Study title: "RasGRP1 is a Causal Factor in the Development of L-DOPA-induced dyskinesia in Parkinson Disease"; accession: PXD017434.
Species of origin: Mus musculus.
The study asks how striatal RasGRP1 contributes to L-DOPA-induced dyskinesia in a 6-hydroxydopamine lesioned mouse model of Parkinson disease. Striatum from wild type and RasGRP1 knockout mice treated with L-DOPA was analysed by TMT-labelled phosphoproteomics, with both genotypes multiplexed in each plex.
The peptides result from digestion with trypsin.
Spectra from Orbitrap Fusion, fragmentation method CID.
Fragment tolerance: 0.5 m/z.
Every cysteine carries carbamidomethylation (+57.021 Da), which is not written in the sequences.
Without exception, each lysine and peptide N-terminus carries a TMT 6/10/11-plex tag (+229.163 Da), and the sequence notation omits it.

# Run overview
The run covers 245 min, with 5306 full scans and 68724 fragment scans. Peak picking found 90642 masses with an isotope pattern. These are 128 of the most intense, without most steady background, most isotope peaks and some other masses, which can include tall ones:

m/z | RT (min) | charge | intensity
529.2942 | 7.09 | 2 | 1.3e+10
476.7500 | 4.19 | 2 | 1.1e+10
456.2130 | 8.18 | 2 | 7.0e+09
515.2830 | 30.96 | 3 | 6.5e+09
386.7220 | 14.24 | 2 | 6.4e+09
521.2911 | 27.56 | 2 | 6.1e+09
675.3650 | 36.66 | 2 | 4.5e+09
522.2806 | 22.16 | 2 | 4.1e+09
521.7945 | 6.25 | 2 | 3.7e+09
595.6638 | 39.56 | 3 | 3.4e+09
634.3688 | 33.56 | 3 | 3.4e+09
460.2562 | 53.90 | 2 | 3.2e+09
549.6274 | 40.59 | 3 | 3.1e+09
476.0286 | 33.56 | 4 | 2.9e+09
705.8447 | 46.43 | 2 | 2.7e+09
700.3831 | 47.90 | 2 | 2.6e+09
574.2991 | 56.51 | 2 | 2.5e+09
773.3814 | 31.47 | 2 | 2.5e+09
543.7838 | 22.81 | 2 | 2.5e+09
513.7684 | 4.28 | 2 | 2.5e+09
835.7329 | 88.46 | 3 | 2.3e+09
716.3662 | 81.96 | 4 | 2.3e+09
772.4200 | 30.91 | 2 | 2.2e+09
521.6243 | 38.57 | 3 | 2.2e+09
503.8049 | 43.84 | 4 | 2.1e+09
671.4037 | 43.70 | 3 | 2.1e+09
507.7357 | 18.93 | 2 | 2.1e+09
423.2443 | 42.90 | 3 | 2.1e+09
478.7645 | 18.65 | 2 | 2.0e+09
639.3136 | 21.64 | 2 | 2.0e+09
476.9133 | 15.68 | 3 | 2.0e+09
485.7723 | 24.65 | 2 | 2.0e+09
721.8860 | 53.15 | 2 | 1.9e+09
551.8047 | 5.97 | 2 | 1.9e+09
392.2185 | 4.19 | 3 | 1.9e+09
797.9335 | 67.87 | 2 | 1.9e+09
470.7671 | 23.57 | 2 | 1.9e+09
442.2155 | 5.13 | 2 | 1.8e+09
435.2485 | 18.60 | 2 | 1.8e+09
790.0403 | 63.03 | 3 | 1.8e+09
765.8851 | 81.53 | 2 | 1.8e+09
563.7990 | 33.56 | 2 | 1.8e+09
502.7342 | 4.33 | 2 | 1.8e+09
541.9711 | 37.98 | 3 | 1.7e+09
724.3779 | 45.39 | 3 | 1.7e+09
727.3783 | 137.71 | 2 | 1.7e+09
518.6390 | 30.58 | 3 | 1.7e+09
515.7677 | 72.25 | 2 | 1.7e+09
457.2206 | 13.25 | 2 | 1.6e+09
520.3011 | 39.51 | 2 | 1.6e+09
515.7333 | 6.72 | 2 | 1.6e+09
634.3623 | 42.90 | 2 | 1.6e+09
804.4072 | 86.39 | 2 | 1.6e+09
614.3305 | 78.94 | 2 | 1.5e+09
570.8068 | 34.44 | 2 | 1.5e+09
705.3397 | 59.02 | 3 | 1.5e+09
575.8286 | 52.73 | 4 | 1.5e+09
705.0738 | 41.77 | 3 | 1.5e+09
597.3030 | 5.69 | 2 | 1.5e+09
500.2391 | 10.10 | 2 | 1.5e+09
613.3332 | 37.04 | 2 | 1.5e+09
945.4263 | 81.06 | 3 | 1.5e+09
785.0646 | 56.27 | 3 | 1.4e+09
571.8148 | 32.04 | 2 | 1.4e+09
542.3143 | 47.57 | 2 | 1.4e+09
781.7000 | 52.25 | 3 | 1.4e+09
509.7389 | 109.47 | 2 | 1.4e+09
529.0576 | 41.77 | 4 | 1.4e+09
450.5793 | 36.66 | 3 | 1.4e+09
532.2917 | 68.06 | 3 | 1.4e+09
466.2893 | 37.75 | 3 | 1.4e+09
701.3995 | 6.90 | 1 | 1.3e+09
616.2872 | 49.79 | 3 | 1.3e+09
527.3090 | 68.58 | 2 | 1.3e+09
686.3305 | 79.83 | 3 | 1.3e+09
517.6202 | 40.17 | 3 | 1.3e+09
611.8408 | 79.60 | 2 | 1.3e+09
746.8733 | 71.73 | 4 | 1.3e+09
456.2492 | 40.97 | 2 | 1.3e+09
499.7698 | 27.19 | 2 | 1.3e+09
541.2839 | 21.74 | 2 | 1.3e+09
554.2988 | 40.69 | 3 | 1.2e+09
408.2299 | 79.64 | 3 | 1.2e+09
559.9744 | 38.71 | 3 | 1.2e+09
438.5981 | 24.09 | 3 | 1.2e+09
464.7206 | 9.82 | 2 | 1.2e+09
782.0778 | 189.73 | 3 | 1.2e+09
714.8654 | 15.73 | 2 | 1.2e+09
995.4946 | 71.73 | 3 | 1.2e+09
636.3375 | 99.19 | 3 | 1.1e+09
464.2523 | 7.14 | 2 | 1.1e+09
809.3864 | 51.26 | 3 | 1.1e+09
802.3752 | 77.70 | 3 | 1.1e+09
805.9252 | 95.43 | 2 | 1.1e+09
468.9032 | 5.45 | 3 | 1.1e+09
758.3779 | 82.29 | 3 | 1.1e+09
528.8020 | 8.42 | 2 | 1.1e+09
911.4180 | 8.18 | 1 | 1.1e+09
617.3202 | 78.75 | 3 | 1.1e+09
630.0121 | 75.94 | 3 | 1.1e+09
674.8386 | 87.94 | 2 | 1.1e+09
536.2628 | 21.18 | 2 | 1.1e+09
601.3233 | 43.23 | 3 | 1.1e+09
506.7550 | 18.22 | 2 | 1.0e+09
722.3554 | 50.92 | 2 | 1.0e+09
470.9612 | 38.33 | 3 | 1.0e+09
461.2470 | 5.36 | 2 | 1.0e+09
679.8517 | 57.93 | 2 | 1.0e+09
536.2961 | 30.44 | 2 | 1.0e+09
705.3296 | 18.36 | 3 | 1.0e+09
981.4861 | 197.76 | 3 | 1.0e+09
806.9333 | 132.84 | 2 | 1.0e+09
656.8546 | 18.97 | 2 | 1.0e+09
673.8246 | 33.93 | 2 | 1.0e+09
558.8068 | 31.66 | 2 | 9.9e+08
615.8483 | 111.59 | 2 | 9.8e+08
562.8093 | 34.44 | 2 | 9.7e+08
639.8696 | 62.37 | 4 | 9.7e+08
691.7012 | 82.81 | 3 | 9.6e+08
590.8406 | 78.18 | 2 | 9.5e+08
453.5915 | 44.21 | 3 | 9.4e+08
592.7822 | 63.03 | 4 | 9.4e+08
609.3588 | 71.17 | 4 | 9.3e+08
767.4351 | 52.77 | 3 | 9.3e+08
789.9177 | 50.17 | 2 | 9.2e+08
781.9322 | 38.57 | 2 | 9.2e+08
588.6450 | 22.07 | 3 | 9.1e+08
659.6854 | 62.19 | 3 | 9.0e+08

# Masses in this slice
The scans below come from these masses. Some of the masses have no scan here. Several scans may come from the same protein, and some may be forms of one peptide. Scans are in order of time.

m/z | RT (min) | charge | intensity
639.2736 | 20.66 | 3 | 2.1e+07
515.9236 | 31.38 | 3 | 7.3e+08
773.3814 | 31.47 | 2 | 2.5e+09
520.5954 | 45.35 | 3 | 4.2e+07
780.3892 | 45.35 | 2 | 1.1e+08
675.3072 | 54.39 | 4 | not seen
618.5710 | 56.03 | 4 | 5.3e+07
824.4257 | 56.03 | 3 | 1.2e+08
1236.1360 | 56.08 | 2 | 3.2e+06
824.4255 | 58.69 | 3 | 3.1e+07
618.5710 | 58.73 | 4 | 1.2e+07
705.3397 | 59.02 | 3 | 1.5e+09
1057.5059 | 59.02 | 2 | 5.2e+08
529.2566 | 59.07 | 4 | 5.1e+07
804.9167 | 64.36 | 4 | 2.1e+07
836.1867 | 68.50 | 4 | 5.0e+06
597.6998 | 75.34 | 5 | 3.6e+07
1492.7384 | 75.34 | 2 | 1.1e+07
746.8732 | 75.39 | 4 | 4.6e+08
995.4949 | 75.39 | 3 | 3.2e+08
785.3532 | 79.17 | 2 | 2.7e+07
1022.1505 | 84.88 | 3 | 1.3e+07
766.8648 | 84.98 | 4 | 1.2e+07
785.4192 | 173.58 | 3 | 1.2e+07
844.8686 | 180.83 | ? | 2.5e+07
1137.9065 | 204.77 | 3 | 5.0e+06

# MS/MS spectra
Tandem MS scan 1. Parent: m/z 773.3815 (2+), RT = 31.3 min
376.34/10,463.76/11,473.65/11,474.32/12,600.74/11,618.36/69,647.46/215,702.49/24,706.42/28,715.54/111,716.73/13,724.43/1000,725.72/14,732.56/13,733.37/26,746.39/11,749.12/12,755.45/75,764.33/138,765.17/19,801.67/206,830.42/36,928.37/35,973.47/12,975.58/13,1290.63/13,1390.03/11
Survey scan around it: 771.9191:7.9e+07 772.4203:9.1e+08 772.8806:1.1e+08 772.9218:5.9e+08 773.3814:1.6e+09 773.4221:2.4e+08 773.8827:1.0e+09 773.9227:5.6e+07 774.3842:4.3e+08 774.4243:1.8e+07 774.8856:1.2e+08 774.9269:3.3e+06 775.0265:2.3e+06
Peaks accounted for: y1 (376.34) | y4 (647.46) | y6 (928.37) | b4 (618.36) | y6-98 (830.42) | b5-17 (715.54) | b6-98 (801.67) | p-98^2 (724.43) | p-18^2 (764.33) | b5-17 13C (716.73)
Shortlist: {"ATTDNS[Phospho]PSSK": "99%"}

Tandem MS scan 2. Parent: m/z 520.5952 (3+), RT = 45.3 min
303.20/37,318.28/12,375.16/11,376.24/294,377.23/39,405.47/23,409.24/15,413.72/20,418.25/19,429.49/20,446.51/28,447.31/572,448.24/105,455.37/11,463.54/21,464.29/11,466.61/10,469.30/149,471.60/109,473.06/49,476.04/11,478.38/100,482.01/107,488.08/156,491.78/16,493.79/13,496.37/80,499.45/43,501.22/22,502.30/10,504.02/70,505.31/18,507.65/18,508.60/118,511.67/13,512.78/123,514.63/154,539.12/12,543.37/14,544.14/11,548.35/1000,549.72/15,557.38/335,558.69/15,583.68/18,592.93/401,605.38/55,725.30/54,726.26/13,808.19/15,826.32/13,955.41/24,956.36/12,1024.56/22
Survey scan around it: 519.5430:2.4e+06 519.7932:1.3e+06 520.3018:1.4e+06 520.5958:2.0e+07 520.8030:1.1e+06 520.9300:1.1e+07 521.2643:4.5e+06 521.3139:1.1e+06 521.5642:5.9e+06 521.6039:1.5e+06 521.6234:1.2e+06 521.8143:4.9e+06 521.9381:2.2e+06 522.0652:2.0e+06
Peaks accounted for: y1 (376.24) | y2 (447.31) | y4 (605.38) | y4^2 (303.20) | b5 (725.30) | b6 (826.32) | b7 (955.41) | b7^2 (478.38) | b9^2 (557.38) | b10^2 (592.93) | b7-18^2 (469.30) | b8-18^2 (512.78) | b9-98^2 (508.60) | b9-18^2 (548.35) | p-98^3 (488.08) | p-18^3 (514.63) | y1 13C (377.23) | y2 13C (448.24) | b5 13C (726.26) | b7 13C (956.36)
Shortlist: {"AGS[Phospho]AETESAAK": "95%"}

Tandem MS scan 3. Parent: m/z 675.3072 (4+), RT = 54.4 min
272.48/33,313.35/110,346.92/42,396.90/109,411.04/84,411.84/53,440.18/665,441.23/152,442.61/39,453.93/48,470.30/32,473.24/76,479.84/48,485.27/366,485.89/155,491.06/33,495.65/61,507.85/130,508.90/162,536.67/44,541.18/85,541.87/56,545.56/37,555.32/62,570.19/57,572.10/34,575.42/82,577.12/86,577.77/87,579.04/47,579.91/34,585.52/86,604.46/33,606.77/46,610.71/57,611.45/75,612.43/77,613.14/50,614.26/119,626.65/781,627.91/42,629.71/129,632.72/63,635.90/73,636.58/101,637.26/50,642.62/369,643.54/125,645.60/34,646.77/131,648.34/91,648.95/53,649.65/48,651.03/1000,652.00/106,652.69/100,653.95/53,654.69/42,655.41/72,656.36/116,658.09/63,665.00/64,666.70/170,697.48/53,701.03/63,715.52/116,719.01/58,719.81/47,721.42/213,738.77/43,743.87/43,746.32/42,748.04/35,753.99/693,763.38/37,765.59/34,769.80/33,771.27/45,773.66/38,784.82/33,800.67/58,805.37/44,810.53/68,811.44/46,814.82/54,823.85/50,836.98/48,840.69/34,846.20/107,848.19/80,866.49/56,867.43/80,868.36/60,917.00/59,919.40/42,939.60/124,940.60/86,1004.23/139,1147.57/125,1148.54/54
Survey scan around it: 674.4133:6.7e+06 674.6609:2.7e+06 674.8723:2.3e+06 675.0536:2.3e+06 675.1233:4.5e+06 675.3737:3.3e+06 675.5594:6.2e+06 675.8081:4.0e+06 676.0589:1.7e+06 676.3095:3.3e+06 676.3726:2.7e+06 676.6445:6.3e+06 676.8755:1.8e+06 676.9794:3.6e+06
Peaks accounted for: y4 (440.18) | y5 (555.32) | y7 (763.38) | y8^2 (411.04) | y14^3 (485.27) | y15^3 (541.18) | b3 (473.24) | b6 (866.49) | b17^2 (1004.23) | b18^3 (715.52) | b19^3 (753.99) | b9-98 (1147.57) | b11-98^2 (701.03) | b12-98^2 (765.59) | b16-98^2 (919.40) | p-98^4 (651.03) | y4 13C (441.23) | b9-98 13C (1148.54)
Shortlist: {"GADYTEPDS[Phospho]PREPPGGAHDPAPR": "90%", "GADYT[Phospho]EPDSPREPPGGAHDPAPR": "5%"}

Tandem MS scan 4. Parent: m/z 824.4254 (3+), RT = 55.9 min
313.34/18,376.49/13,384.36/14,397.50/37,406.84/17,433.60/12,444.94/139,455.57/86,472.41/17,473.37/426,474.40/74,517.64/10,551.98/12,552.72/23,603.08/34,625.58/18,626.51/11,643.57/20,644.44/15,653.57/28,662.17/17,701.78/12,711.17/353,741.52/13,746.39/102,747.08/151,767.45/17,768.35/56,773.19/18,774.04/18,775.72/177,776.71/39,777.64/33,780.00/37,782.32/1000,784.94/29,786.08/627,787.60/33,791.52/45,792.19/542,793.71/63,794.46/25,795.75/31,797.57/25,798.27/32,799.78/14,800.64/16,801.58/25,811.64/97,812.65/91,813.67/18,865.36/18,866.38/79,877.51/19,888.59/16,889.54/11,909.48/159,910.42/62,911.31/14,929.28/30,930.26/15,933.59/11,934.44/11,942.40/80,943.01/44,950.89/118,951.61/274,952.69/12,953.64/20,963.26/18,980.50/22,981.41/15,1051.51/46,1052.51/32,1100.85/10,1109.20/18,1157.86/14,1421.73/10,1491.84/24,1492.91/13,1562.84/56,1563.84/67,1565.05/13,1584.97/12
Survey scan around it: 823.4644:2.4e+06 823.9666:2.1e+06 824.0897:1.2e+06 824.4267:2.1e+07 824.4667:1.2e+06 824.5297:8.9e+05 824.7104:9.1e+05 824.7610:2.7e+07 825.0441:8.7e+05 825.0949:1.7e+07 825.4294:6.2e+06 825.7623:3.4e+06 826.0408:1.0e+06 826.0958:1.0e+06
Peaks accounted for: y2 (473.37) | y6 (909.48) | y6^2 (455.57) | y7 (980.50) | y8 (1051.51) | y17^2 (943.01) | b4^2 (444.94) | b8^2 (603.08) | b9^2 (653.57) | b10^2 (711.17) | b11 (1491.84) | b11^2 (746.39) | b12 (1562.84) | b12^2 (782.32) | y5-18 (794.46) | y6-98 (811.64) | y8-98 (953.64) | b16-98^2 (950.89) | p-98^3 (792.19) | y2 13C (474.40) | y6 13C (910.42) | y7 13C (981.41) | y8 13C (1052.51) | b11 13C (1492.91) | b12 13C (1563.84)
Shortlist: {"KEGDGSATTDAAPATS[Phospho]PK": "90%", "KEGDGSATTDAAPAT[Phospho]SPK": "10%"}

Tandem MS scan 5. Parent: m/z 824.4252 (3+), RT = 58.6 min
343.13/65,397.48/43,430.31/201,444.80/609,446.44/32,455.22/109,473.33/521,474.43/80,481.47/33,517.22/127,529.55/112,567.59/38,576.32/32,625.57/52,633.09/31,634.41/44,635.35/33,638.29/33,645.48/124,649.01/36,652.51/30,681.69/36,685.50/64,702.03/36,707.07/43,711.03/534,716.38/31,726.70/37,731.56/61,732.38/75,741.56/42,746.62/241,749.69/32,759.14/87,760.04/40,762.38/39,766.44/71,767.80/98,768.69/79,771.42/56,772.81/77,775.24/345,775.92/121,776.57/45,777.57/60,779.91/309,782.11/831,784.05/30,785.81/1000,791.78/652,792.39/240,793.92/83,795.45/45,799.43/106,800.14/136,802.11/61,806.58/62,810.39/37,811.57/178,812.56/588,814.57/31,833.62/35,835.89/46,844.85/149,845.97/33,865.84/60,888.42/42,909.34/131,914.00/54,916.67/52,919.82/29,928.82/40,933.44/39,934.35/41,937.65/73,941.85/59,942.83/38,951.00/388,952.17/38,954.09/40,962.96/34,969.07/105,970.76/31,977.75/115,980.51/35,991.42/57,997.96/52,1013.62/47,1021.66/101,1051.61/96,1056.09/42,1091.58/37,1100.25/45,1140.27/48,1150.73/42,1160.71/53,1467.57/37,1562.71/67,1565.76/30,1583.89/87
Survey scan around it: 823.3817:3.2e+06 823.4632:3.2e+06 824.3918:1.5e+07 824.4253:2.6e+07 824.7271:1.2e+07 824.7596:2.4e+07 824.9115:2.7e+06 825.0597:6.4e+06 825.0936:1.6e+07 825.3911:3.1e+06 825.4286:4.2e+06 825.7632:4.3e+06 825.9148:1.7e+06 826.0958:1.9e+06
Same precursor as scan 4, but 3 min later. Recurring here: scan 4's b10^2, b11^2, b12, b12^2, y2, y6, y7 and y8.
Peaks accounted for: y2 (473.33) | y5 (812.56) | y6 (909.34) | y7 (980.51) | y8 (1051.61) | y10^2 (634.41) | y14 (1583.89) | y14^2 (792.39) | b2 (716.38) | b4 (888.42) | b4^2 (444.80) | b10^2 (711.03) | b11^2 (746.62) | b12 (1562.71) | b12^2 (782.11) | b15^2 (916.67) | y6-98 (811.57) | b16-98^2 (951.00) | y2-18 or y6^2 (455.22) | b6^2 or y8-18^2 (517.22) | p-98^3 (791.78) | y2 13C (474.43)
Shortlist: {"KEGDGSATTDAAPATS[Phospho]PK": "95%"}

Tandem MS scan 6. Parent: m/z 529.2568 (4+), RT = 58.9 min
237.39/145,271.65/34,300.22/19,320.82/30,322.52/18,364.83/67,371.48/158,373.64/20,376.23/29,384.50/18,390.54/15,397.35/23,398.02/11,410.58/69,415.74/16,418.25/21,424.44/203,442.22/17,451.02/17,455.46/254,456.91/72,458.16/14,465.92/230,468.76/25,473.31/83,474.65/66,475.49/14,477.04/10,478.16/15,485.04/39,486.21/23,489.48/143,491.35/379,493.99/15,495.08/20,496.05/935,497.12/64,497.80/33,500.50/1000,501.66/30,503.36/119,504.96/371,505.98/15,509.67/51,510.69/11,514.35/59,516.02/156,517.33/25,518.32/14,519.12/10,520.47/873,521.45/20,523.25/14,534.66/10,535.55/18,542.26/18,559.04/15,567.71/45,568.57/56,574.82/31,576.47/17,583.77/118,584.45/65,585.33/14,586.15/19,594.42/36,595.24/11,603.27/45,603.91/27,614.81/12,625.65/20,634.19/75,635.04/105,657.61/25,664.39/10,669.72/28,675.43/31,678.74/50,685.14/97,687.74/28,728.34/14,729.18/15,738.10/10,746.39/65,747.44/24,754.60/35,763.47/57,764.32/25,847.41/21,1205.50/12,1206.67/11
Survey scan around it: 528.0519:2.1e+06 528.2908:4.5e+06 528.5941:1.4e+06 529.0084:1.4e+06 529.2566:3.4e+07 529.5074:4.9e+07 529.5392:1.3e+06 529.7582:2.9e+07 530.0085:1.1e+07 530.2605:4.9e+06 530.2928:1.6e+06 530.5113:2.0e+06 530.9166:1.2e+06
Relative to scan 4, this peptide measures about 357.26 Da lighter. Shared peaks include scan 4's y2. Shifted by that mass, divided by the ion's charge: scan 4's b8^2 to 424.44 (b7^2 here), b12^2 to 603.27 (b11^2 here).
Peaks accounted for: y1 (376.23) | y2 (473.31) | y2^2 (237.39) | y3^2 (320.82) | y4^2 (371.48) | y9^2 (583.77) | y11^2 (685.14) | b5 (675.43) | b6 (746.39) | b7 (847.41) | b7^2 (424.44) | b11^2 (603.27) | y3-98^2 (271.65) | b8-18^2 (465.92) | a3 (503.36) | y6^2 or y2-18 (455.46) | p-98^4 (504.96) | b6 13C (747.44)
Shortlist: {"EGDGSATTDAAPATS[Phospho]PK": "98%"}

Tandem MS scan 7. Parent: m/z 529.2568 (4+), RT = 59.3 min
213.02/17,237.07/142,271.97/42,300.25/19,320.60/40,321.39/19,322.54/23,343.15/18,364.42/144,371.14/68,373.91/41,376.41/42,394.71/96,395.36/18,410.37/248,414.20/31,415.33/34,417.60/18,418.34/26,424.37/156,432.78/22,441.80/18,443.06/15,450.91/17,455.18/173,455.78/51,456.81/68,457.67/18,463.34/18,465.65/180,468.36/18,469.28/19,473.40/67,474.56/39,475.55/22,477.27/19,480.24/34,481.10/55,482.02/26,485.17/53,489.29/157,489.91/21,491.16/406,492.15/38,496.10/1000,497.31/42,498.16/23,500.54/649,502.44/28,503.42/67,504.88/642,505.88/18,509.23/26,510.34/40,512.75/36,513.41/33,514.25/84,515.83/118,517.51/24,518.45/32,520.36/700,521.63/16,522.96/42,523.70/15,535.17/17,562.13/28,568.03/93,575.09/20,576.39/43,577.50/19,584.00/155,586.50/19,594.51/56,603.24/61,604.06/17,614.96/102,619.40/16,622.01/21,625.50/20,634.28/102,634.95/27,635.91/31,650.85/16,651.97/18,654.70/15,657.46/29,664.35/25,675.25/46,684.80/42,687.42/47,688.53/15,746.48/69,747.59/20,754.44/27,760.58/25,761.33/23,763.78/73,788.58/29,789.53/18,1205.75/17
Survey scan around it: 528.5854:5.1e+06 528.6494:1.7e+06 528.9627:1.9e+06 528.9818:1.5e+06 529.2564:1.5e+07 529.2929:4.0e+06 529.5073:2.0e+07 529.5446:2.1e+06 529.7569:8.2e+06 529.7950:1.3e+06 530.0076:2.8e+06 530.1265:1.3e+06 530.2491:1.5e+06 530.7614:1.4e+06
The same precursor as scan 6 and at about the same time. Recurring here: that scan's b5, b6, b7^2, y1, y2, y2^2, y9^2 and y11^2.
Peaks accounted for: y1 (376.41) | y2 (473.40) | y2^2 (237.07) | y7^2 (491.16) | y9^2 (584.00) | y10^2 (634.28) | y11^2 (684.80) | b5 (675.25) | b6 (746.48) | b7^2 (424.37) | b10^2 (568.03) | b13^2 (687.42) | y11-98^2 (635.91) | b3-17 (514.25) | b8-18^2 (465.65) | y6^2 or y2-18 (455.18) | p-98^4 (504.88) | b6 13C (747.59)
Shortlist: {"EGDGSATTDAAPATS[Phospho]PK": "98%"}

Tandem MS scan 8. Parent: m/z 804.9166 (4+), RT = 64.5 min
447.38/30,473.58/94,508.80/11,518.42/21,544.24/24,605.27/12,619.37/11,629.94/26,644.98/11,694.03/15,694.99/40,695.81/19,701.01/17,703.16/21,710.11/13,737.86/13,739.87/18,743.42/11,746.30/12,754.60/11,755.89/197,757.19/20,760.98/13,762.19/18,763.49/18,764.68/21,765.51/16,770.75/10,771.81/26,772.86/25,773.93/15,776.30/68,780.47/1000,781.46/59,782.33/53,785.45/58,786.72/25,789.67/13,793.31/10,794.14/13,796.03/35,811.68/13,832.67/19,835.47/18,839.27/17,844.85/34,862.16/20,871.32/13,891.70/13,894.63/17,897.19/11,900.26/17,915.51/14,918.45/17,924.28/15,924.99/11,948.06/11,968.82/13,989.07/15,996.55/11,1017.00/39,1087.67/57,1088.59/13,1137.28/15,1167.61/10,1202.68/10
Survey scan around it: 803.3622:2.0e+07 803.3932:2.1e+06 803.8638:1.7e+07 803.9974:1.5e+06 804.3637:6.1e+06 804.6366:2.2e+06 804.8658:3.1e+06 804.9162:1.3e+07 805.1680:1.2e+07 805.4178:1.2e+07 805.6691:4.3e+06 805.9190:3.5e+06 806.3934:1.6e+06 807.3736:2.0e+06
Peaks accounted for: y2 (447.38) | y3 (518.42) | b5^2 (473.58) | p-98^4 (780.47)
Shortlist: {"KGEGDAAPSEEKAGS[Phospho]AETESAAK": "55%", "KGEGDAAPSEEKAGSAET[Phospho]ESAAK": "25%", "KGEGDAAPSEEKAGSAETES[Phospho]AAK": "10%"}

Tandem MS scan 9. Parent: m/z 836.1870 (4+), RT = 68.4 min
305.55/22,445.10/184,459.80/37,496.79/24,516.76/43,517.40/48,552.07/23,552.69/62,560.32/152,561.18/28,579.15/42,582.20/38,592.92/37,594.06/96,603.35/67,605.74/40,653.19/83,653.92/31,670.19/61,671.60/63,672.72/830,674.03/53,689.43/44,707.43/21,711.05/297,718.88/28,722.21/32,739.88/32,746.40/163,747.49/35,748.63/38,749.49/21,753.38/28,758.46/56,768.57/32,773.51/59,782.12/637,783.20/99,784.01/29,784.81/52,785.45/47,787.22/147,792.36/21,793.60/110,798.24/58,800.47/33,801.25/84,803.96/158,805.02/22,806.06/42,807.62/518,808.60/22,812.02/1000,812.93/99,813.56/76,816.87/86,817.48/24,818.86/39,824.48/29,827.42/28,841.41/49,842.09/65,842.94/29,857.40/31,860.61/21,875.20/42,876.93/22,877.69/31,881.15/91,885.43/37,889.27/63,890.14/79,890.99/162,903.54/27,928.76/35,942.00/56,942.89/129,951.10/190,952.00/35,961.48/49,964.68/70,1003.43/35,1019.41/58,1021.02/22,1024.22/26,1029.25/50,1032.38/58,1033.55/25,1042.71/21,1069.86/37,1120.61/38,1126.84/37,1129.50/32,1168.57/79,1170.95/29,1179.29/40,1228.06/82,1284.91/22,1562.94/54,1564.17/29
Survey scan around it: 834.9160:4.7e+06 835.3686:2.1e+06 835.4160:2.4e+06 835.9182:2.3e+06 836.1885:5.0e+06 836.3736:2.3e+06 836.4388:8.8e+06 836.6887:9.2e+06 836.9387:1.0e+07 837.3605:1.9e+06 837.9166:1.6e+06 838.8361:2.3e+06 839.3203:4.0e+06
Against scan 4, the neutral mass is about 870.46 Da heavier. Recurring here: scan 4's b9^2, b10^2, b11^2, b12 and b12^2.
Peaks accounted for: y3 (560.32) | y4 (689.43) | y8^2 (672.72) | y14^2 (961.48) | y20^2 (1228.06) | b3 (773.51) | b9^2 (653.19) | b10^2 (711.05) | b11^2 (746.40) | b12 (1562.94) | b12^2 (782.12) | y5-18 (800.47) | b16-98^2 (951.10) | y12^3 or b8-18^2 (594.06) | p-98^4 (812.02) | y3 13C (561.18)
Shortlist: {"KEGDGSATTDAAPATS[Phospho]PKAEEPSK": "90%", "KEGDGSATTDAAPAT[Phospho]SPKAEEPSK": "5%"}

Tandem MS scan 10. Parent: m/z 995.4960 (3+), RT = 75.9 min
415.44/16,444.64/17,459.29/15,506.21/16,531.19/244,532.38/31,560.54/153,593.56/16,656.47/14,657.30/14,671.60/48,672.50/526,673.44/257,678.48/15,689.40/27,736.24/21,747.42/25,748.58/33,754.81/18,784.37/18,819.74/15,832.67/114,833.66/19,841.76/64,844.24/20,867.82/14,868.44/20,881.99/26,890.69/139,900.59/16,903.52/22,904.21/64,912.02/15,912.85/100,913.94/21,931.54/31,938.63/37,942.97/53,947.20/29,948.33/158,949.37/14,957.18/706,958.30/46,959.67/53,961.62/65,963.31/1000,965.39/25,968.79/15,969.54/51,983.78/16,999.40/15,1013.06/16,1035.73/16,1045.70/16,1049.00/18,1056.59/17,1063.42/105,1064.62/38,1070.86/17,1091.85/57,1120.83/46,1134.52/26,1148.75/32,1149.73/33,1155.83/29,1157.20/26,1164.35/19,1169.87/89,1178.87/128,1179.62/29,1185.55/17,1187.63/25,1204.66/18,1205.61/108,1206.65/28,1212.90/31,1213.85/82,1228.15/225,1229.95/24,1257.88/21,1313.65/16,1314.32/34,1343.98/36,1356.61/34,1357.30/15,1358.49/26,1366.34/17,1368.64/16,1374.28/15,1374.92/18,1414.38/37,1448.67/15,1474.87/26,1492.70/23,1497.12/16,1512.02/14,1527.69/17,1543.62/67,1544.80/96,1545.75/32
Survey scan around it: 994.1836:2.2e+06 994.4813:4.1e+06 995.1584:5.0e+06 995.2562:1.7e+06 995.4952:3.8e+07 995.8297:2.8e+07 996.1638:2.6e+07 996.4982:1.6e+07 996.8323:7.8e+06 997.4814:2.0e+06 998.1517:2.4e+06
Relative to scan 9, the neutral mass is about 357.25 Da lighter. Recurring here: that scan's y3, y4, y8^2 and y14^2. Shifted by that mass: scan 9's b12 to 1205.61 (b11 here).
Peaks accounted for: y3 (560.54) | y4 (689.40) | y8^2 (672.50) | y12^2 (890.69) | y14^2 (961.62) | y18^2 (1155.83) | b3 (531.19) | b8 (948.33) | b9 (1063.42) | b10 (1134.52) | b11 (1205.61) | b19^2 (1148.75) | y9-18 (1492.70) | y14-98^2 (912.85) | y20-98^2 (1178.87) | b15-98 (1543.62) | p-98^3 (963.31) | b3 13C (532.38) | b8 13C (949.37) | b9 13C (1064.62) | b11 13C (1206.65)
Shortlist: {"EGDGSATTDAAPATS[Phospho]PKAEEPSK": "95%"}

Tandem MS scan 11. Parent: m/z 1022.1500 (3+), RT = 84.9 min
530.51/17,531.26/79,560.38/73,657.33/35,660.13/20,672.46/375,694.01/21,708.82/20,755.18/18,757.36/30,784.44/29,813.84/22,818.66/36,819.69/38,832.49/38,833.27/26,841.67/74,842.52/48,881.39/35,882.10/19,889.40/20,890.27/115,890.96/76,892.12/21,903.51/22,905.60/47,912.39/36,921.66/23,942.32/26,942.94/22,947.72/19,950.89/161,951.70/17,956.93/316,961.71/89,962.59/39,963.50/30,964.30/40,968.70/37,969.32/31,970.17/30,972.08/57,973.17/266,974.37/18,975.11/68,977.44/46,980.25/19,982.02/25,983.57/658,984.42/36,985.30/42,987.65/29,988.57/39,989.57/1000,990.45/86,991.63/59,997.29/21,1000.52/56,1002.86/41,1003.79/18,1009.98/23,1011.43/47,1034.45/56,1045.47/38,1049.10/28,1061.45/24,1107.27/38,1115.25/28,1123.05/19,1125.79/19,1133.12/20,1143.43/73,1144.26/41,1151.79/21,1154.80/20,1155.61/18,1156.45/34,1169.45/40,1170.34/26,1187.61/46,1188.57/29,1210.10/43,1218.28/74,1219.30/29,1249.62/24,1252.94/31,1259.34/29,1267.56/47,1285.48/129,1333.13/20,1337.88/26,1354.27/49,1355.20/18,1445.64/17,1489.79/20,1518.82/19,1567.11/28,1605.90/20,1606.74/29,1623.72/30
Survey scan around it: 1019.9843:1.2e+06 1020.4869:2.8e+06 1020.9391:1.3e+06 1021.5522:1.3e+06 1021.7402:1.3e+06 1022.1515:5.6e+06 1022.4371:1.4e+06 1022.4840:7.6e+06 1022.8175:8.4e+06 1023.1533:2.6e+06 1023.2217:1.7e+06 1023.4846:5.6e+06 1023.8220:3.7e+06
Against scan 10, this peptide measures about 79.96 Da heavier. Shared peaks include that scan's b3, y3, y12^2 and y14^2. Shifted by that mass: scan 10's b9 to 1143.43, b11 to 1285.48.
Peaks accounted for: y3 (560.38) | y6 (889.40) | y12^2 (890.27) | y14^2 (961.71) | b3 (531.26) | b9 (1143.43) | b11 (1285.48) | b5-98 (657.33) | b9-98 (1045.47) | b11-98 (1187.61) | b15-98 (1623.72) | y8^2 or y4-17 (672.46) | p-98^3 (989.57) | b9 13C (1144.26)
Shortlist: {"EGDGS[Phospho]ATTDAAPATS[Phospho]PKAEEPSK": "75%", "EGDGS[Phospho]ATTDAAPAT[Phospho]SPKAEEPSK": "10%", "EGDGSAT[Phospho]TDAAPATS[Phospho]PKAEEPSK": "5%"}

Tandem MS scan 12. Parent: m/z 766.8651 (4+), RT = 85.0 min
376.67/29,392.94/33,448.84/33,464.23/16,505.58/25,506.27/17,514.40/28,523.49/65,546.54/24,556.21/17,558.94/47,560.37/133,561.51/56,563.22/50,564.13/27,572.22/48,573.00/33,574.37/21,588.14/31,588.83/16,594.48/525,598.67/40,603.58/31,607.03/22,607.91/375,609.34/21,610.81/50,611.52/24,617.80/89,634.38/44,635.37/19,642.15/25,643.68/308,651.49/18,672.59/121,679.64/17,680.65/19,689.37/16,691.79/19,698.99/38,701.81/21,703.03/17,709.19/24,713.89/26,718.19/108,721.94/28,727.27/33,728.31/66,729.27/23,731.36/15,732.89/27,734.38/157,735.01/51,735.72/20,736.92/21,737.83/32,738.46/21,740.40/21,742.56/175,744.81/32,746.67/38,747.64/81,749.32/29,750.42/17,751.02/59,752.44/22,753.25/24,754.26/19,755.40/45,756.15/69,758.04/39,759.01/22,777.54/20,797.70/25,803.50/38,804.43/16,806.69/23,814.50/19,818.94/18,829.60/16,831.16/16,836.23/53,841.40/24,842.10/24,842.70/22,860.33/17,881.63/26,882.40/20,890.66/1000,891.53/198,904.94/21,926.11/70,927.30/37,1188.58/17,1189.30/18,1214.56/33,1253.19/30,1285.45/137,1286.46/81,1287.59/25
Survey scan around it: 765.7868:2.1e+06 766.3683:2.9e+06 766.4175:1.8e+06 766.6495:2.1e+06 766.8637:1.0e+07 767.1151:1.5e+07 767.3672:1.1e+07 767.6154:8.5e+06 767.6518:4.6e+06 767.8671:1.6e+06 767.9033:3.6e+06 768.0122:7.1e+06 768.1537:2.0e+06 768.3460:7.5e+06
Compared with scan 10, this peptide measures about 79.97 Da heavier. Recurring here: scan 10's y3, y8^2 and y12^2. Moved by the same mass: scan 10's b10 to 1214.56, b11 to 1285.45.
Peaks accounted for: y3 (560.37) | y8^2 (672.59) | y12^2 (890.66) | y13^2 (926.11) | y13^3 (617.80) | b5 (755.40) | b10 (1214.56) | b10^2 (607.91) | b11 (1285.45) | b11^2 (643.68) | b6-98 (728.31) | b13-18^2 (718.19) | b11-98^2 or y12^3 (594.48) | p-98^4 (742.56) | y3 13C (561.51) | b6-98 13C (729.27) | b11 13C (1286.46)
Shortlist: {"EGDGS[Phospho]ATTDAAPATS[Phospho]PKAEEPSK": "75%", "EGDGSAT[Phospho]TDAAPATS[Phospho]PKAEEPSK": "10%"}

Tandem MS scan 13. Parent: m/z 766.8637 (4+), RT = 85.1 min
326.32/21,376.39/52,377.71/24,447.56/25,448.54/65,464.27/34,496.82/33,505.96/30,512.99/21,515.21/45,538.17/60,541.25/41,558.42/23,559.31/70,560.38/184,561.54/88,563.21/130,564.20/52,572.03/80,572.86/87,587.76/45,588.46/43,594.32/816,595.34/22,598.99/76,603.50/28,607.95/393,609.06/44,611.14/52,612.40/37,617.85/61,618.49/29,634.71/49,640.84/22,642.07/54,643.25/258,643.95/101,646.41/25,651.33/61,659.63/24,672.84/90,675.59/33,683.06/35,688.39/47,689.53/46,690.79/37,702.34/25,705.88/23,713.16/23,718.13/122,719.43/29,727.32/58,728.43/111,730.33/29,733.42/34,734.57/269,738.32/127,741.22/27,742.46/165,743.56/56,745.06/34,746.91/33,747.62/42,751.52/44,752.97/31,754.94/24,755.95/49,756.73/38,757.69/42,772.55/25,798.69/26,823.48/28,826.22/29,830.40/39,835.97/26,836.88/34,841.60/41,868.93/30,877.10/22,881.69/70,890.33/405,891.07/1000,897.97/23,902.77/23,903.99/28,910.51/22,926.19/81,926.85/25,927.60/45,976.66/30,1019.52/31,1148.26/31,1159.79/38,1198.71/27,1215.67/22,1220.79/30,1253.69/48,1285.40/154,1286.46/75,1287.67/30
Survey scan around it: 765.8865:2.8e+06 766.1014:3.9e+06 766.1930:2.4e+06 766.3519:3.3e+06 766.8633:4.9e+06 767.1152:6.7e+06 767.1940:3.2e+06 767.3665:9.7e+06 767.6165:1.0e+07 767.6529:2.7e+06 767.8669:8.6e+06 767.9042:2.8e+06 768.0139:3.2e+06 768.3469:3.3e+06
Compared with scan 10, this peptide measures about 79.96 Da heavier. Recurring here: scan 10's y3, y8^2 and y12^2. Moved by the same mass: scan 10's b11 to 1285.40.
Peaks accounted for: y1 (376.39) | y3 (560.38) | y8^2 (672.84) | y12^2 (890.33) | y13^2 (926.19) | b10^2 (607.95) | b11 (1285.40) | b6-98 (728.43) | y12^3 or b11-98^2 (594.32) | b11^2 or b12-98^2 (643.25) | y18-98^3 or b5-17 (738.32) | p-98^4 (742.46) | y3 13C (561.54) | b11 13C (1286.46)
Shortlist: {"EGDGS[Phospho]ATTDAAPATS[Phospho]PKAEEPSK": "80%", "EGDGSAT[Phospho]TDAAPATS[Phospho]PKAEEPSK": "5%"}

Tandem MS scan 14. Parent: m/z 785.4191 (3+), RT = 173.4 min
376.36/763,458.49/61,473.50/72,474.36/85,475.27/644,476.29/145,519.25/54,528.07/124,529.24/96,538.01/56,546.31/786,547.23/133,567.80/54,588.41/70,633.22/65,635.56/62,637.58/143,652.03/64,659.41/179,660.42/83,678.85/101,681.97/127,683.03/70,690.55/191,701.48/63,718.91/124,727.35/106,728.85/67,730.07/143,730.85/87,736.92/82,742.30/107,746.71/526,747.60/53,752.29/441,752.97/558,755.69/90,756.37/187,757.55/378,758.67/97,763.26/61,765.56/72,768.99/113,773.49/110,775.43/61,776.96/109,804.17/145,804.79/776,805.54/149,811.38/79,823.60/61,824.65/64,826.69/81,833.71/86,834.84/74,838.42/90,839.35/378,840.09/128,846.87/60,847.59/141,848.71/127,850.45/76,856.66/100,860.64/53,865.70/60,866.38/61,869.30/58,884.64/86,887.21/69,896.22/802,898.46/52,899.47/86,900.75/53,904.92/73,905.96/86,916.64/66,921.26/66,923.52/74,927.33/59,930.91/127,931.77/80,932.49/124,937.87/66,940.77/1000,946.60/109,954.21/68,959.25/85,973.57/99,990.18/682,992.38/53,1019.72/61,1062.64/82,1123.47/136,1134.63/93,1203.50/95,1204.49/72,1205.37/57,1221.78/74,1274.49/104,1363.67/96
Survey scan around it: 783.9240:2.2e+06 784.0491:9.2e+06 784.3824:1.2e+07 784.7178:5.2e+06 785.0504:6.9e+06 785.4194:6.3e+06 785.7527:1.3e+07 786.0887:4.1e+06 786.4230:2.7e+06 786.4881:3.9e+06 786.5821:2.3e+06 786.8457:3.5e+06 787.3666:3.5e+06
Peaks accounted for: y1 (376.36) | y2 (475.27) | y3 (546.31) | y4 (659.41) | y5 (746.71) | y8 (1062.64) | b5 (757.55) | b8 (1134.63) | b9 (1221.78) | b11 (1363.67) | b13^2 (804.79) | b16^2 (940.77) | b17^2 (990.18) | y7-18 (973.57) | b7-98 (923.52) | b12-98^2 (690.55) | b14-18^2 (839.35) | b15-18^2 (896.22) | p-98^3 (752.97) | y2 13C (476.29) | y3 13C (547.23) | y4 13C (660.42) | y5 13C (747.60) | b5 13C (758.67)
Shortlist: {"EVAEVS[Phospho]PLSAANMSIAVK": "95%"}

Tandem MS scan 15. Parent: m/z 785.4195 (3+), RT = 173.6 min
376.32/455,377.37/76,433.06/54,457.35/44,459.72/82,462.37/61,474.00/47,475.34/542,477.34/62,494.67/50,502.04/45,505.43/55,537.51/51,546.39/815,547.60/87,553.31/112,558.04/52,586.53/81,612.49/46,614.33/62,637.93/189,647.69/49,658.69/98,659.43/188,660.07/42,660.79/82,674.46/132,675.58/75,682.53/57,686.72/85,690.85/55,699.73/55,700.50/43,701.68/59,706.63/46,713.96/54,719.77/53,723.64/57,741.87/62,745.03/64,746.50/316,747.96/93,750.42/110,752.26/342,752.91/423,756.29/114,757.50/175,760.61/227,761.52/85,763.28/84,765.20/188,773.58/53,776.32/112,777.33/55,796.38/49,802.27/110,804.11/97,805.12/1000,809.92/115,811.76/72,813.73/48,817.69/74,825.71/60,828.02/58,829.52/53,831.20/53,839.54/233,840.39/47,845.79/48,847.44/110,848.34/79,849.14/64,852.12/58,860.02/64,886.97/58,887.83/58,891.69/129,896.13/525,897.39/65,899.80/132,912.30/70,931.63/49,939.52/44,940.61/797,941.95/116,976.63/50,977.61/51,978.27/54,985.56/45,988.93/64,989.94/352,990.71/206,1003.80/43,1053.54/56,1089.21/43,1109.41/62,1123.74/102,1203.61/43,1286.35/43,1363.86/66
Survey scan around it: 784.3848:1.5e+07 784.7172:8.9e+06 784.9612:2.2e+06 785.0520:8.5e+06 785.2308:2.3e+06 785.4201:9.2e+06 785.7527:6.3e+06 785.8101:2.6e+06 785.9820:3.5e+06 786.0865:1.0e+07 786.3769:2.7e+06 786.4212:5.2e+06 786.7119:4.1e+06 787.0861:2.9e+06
Same precursor as scan 14 and at about the same time. Shared peaks include scan 14's b13^2, b16^2, b17^2, y1, y2, y3, y4 and y5.
Peaks accounted for: y1 (376.32) | y2 (475.34) | y3 (546.39) | y4 (659.43) | y5 (746.50) | b5 (757.50) | b13^2 (805.12) | b16^2 (940.61) | b17^2 (989.94) | y2-18 (457.35) | y13-98^2 (750.42) | b10-18^2 (637.93) | b14-18^2 (839.54) | b15-18^2 (896.13) | b16-98^2 (891.69) | p-98^3 (752.91) | y1 13C (377.37)
Shortlist: {"EVAEVS[Phospho]PLSAANMSIAVK": "90%", "EVAEVSPLS[Phospho]AANMSIAVK": "5%"}

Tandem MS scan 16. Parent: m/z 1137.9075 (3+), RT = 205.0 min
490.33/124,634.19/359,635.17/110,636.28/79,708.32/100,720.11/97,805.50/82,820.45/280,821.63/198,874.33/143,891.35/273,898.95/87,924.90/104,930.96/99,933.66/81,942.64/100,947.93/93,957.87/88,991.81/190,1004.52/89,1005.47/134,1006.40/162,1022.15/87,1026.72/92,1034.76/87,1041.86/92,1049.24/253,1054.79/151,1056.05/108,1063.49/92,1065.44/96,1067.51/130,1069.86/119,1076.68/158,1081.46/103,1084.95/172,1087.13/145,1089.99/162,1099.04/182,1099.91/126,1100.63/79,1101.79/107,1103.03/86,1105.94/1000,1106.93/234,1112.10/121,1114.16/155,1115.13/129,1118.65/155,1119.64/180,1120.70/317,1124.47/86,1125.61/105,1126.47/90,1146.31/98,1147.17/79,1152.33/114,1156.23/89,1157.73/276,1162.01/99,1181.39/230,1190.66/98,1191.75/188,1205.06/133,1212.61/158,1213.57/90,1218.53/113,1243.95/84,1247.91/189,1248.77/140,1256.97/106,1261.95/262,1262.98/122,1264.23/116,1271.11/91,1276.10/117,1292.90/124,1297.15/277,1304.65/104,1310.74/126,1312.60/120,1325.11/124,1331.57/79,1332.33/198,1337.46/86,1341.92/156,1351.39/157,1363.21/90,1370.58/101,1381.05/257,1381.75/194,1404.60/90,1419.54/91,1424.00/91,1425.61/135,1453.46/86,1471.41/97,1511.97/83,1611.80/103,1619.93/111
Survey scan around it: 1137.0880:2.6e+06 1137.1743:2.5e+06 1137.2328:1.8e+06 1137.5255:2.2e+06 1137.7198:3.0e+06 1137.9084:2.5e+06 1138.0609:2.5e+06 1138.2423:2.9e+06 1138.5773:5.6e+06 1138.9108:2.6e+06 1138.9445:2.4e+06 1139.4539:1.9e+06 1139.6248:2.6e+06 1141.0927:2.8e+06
Peaks accounted for: y4 (490.33) | y6 (634.19) | y8 (820.45) | y9 (891.35) | y10 (1004.52) | y11 (1119.64) | y12 (1190.66) | b7 (1310.74) | b12^2 (933.66) | b9-98^2 (720.11) | b19-98^2 (1247.91) | y6 13C (635.17)
Shortlist: {"SKT[Phospho]DLLNPEEAEDQLADIASVGSPFAR": "70%", "S[Phospho]KTDLLNPEEAEDQLADIASVGSPFAR": "30%"}

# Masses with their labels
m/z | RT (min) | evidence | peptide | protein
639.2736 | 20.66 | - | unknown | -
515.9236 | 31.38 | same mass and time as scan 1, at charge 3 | ATTDNS[Phospho]PSSK | Gap43
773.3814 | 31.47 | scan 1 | ATTDNS[Phospho]PSSK | Gap43
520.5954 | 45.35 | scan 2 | AGS[Phospho]AETESAAK | Gap43
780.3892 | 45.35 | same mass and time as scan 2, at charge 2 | AGS[Phospho]AETESAAK | Gap43
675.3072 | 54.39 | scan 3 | GADYTEPDS[Phospho]PREPPGGAHDPAPR (site uncertain) | Cacna1a
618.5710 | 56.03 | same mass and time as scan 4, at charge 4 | KEGDGSATTDAAPATS[Phospho]PK (site uncertain) | Gap43
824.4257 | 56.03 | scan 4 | KEGDGSATTDAAPATS[Phospho]PK (site uncertain) | Gap43
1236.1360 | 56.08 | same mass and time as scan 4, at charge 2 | KEGDGSATTDAAPATS[Phospho]PK (site uncertain) | Gap43
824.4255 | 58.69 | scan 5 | KEGDGSATTDAAPATS[Phospho]PK | Gap43
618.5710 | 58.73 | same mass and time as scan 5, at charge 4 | KEGDGSATTDAAPATS[Phospho]PK | Gap43
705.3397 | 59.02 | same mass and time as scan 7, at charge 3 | EGDGSATTDAAPATS[Phospho]PK | Gap43
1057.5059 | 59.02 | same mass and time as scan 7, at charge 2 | EGDGSATTDAAPATS[Phospho]PK | Gap43
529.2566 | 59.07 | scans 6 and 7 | EGDGSATTDAAPATS[Phospho]PK | Gap43
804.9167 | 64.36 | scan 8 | KGEGDAAPSEEKAGS[Phospho]AETESAAK (site uncertain) | Gap43
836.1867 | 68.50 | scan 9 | KEGDGSATTDAAPATS[Phospho]PKAEEPSK (site uncertain) | Gap43
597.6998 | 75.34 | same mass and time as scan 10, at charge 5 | EGDGSATTDAAPATS[Phospho]PKAEEPSK | Gap43
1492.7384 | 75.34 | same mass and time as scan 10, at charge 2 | EGDGSATTDAAPATS[Phospho]PKAEEPSK | Gap43
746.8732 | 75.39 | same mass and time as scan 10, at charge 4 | EGDGSATTDAAPATS[Phospho]PKAEEPSK | Gap43
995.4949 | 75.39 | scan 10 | EGDGSATTDAAPATS[Phospho]PKAEEPSK | Gap43
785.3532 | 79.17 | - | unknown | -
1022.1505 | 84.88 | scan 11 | EGDGS[Phospho]ATTDAAPATS[Phospho]PKAEEPSK (site uncertain) | Gap43
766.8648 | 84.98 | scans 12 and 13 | EGDGS[Phospho]ATTDAAPATS[Phospho]PKAEEPSK (site uncertain) | Gap43
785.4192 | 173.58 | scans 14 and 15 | EVAEVS[Phospho]PLSAANMSIAVK | Cacna1a
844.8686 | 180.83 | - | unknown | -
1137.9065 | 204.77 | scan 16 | SKT[Phospho]DLLNPEEAEDQLADIASVGSPFAR (site uncertain) | Cacna1a

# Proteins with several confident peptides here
- Scans 1, 2, 4, 5, 6, 7, 8, 9, 10, 11, 12 and 13: 7 peptides of Neuromodulin (Gap43, P06837). These scans cover residues 81-104 and 114-146 of its 227 residues.
- Scans 3, 14, 15 and 16: 3 peptides of Voltage-dependent P/Q-type calcium channel subunit alpha-1A (Cacna1a, P97445). These scans cover residues 431-457, 747-764 and 2295-2317 of its 2368 residues.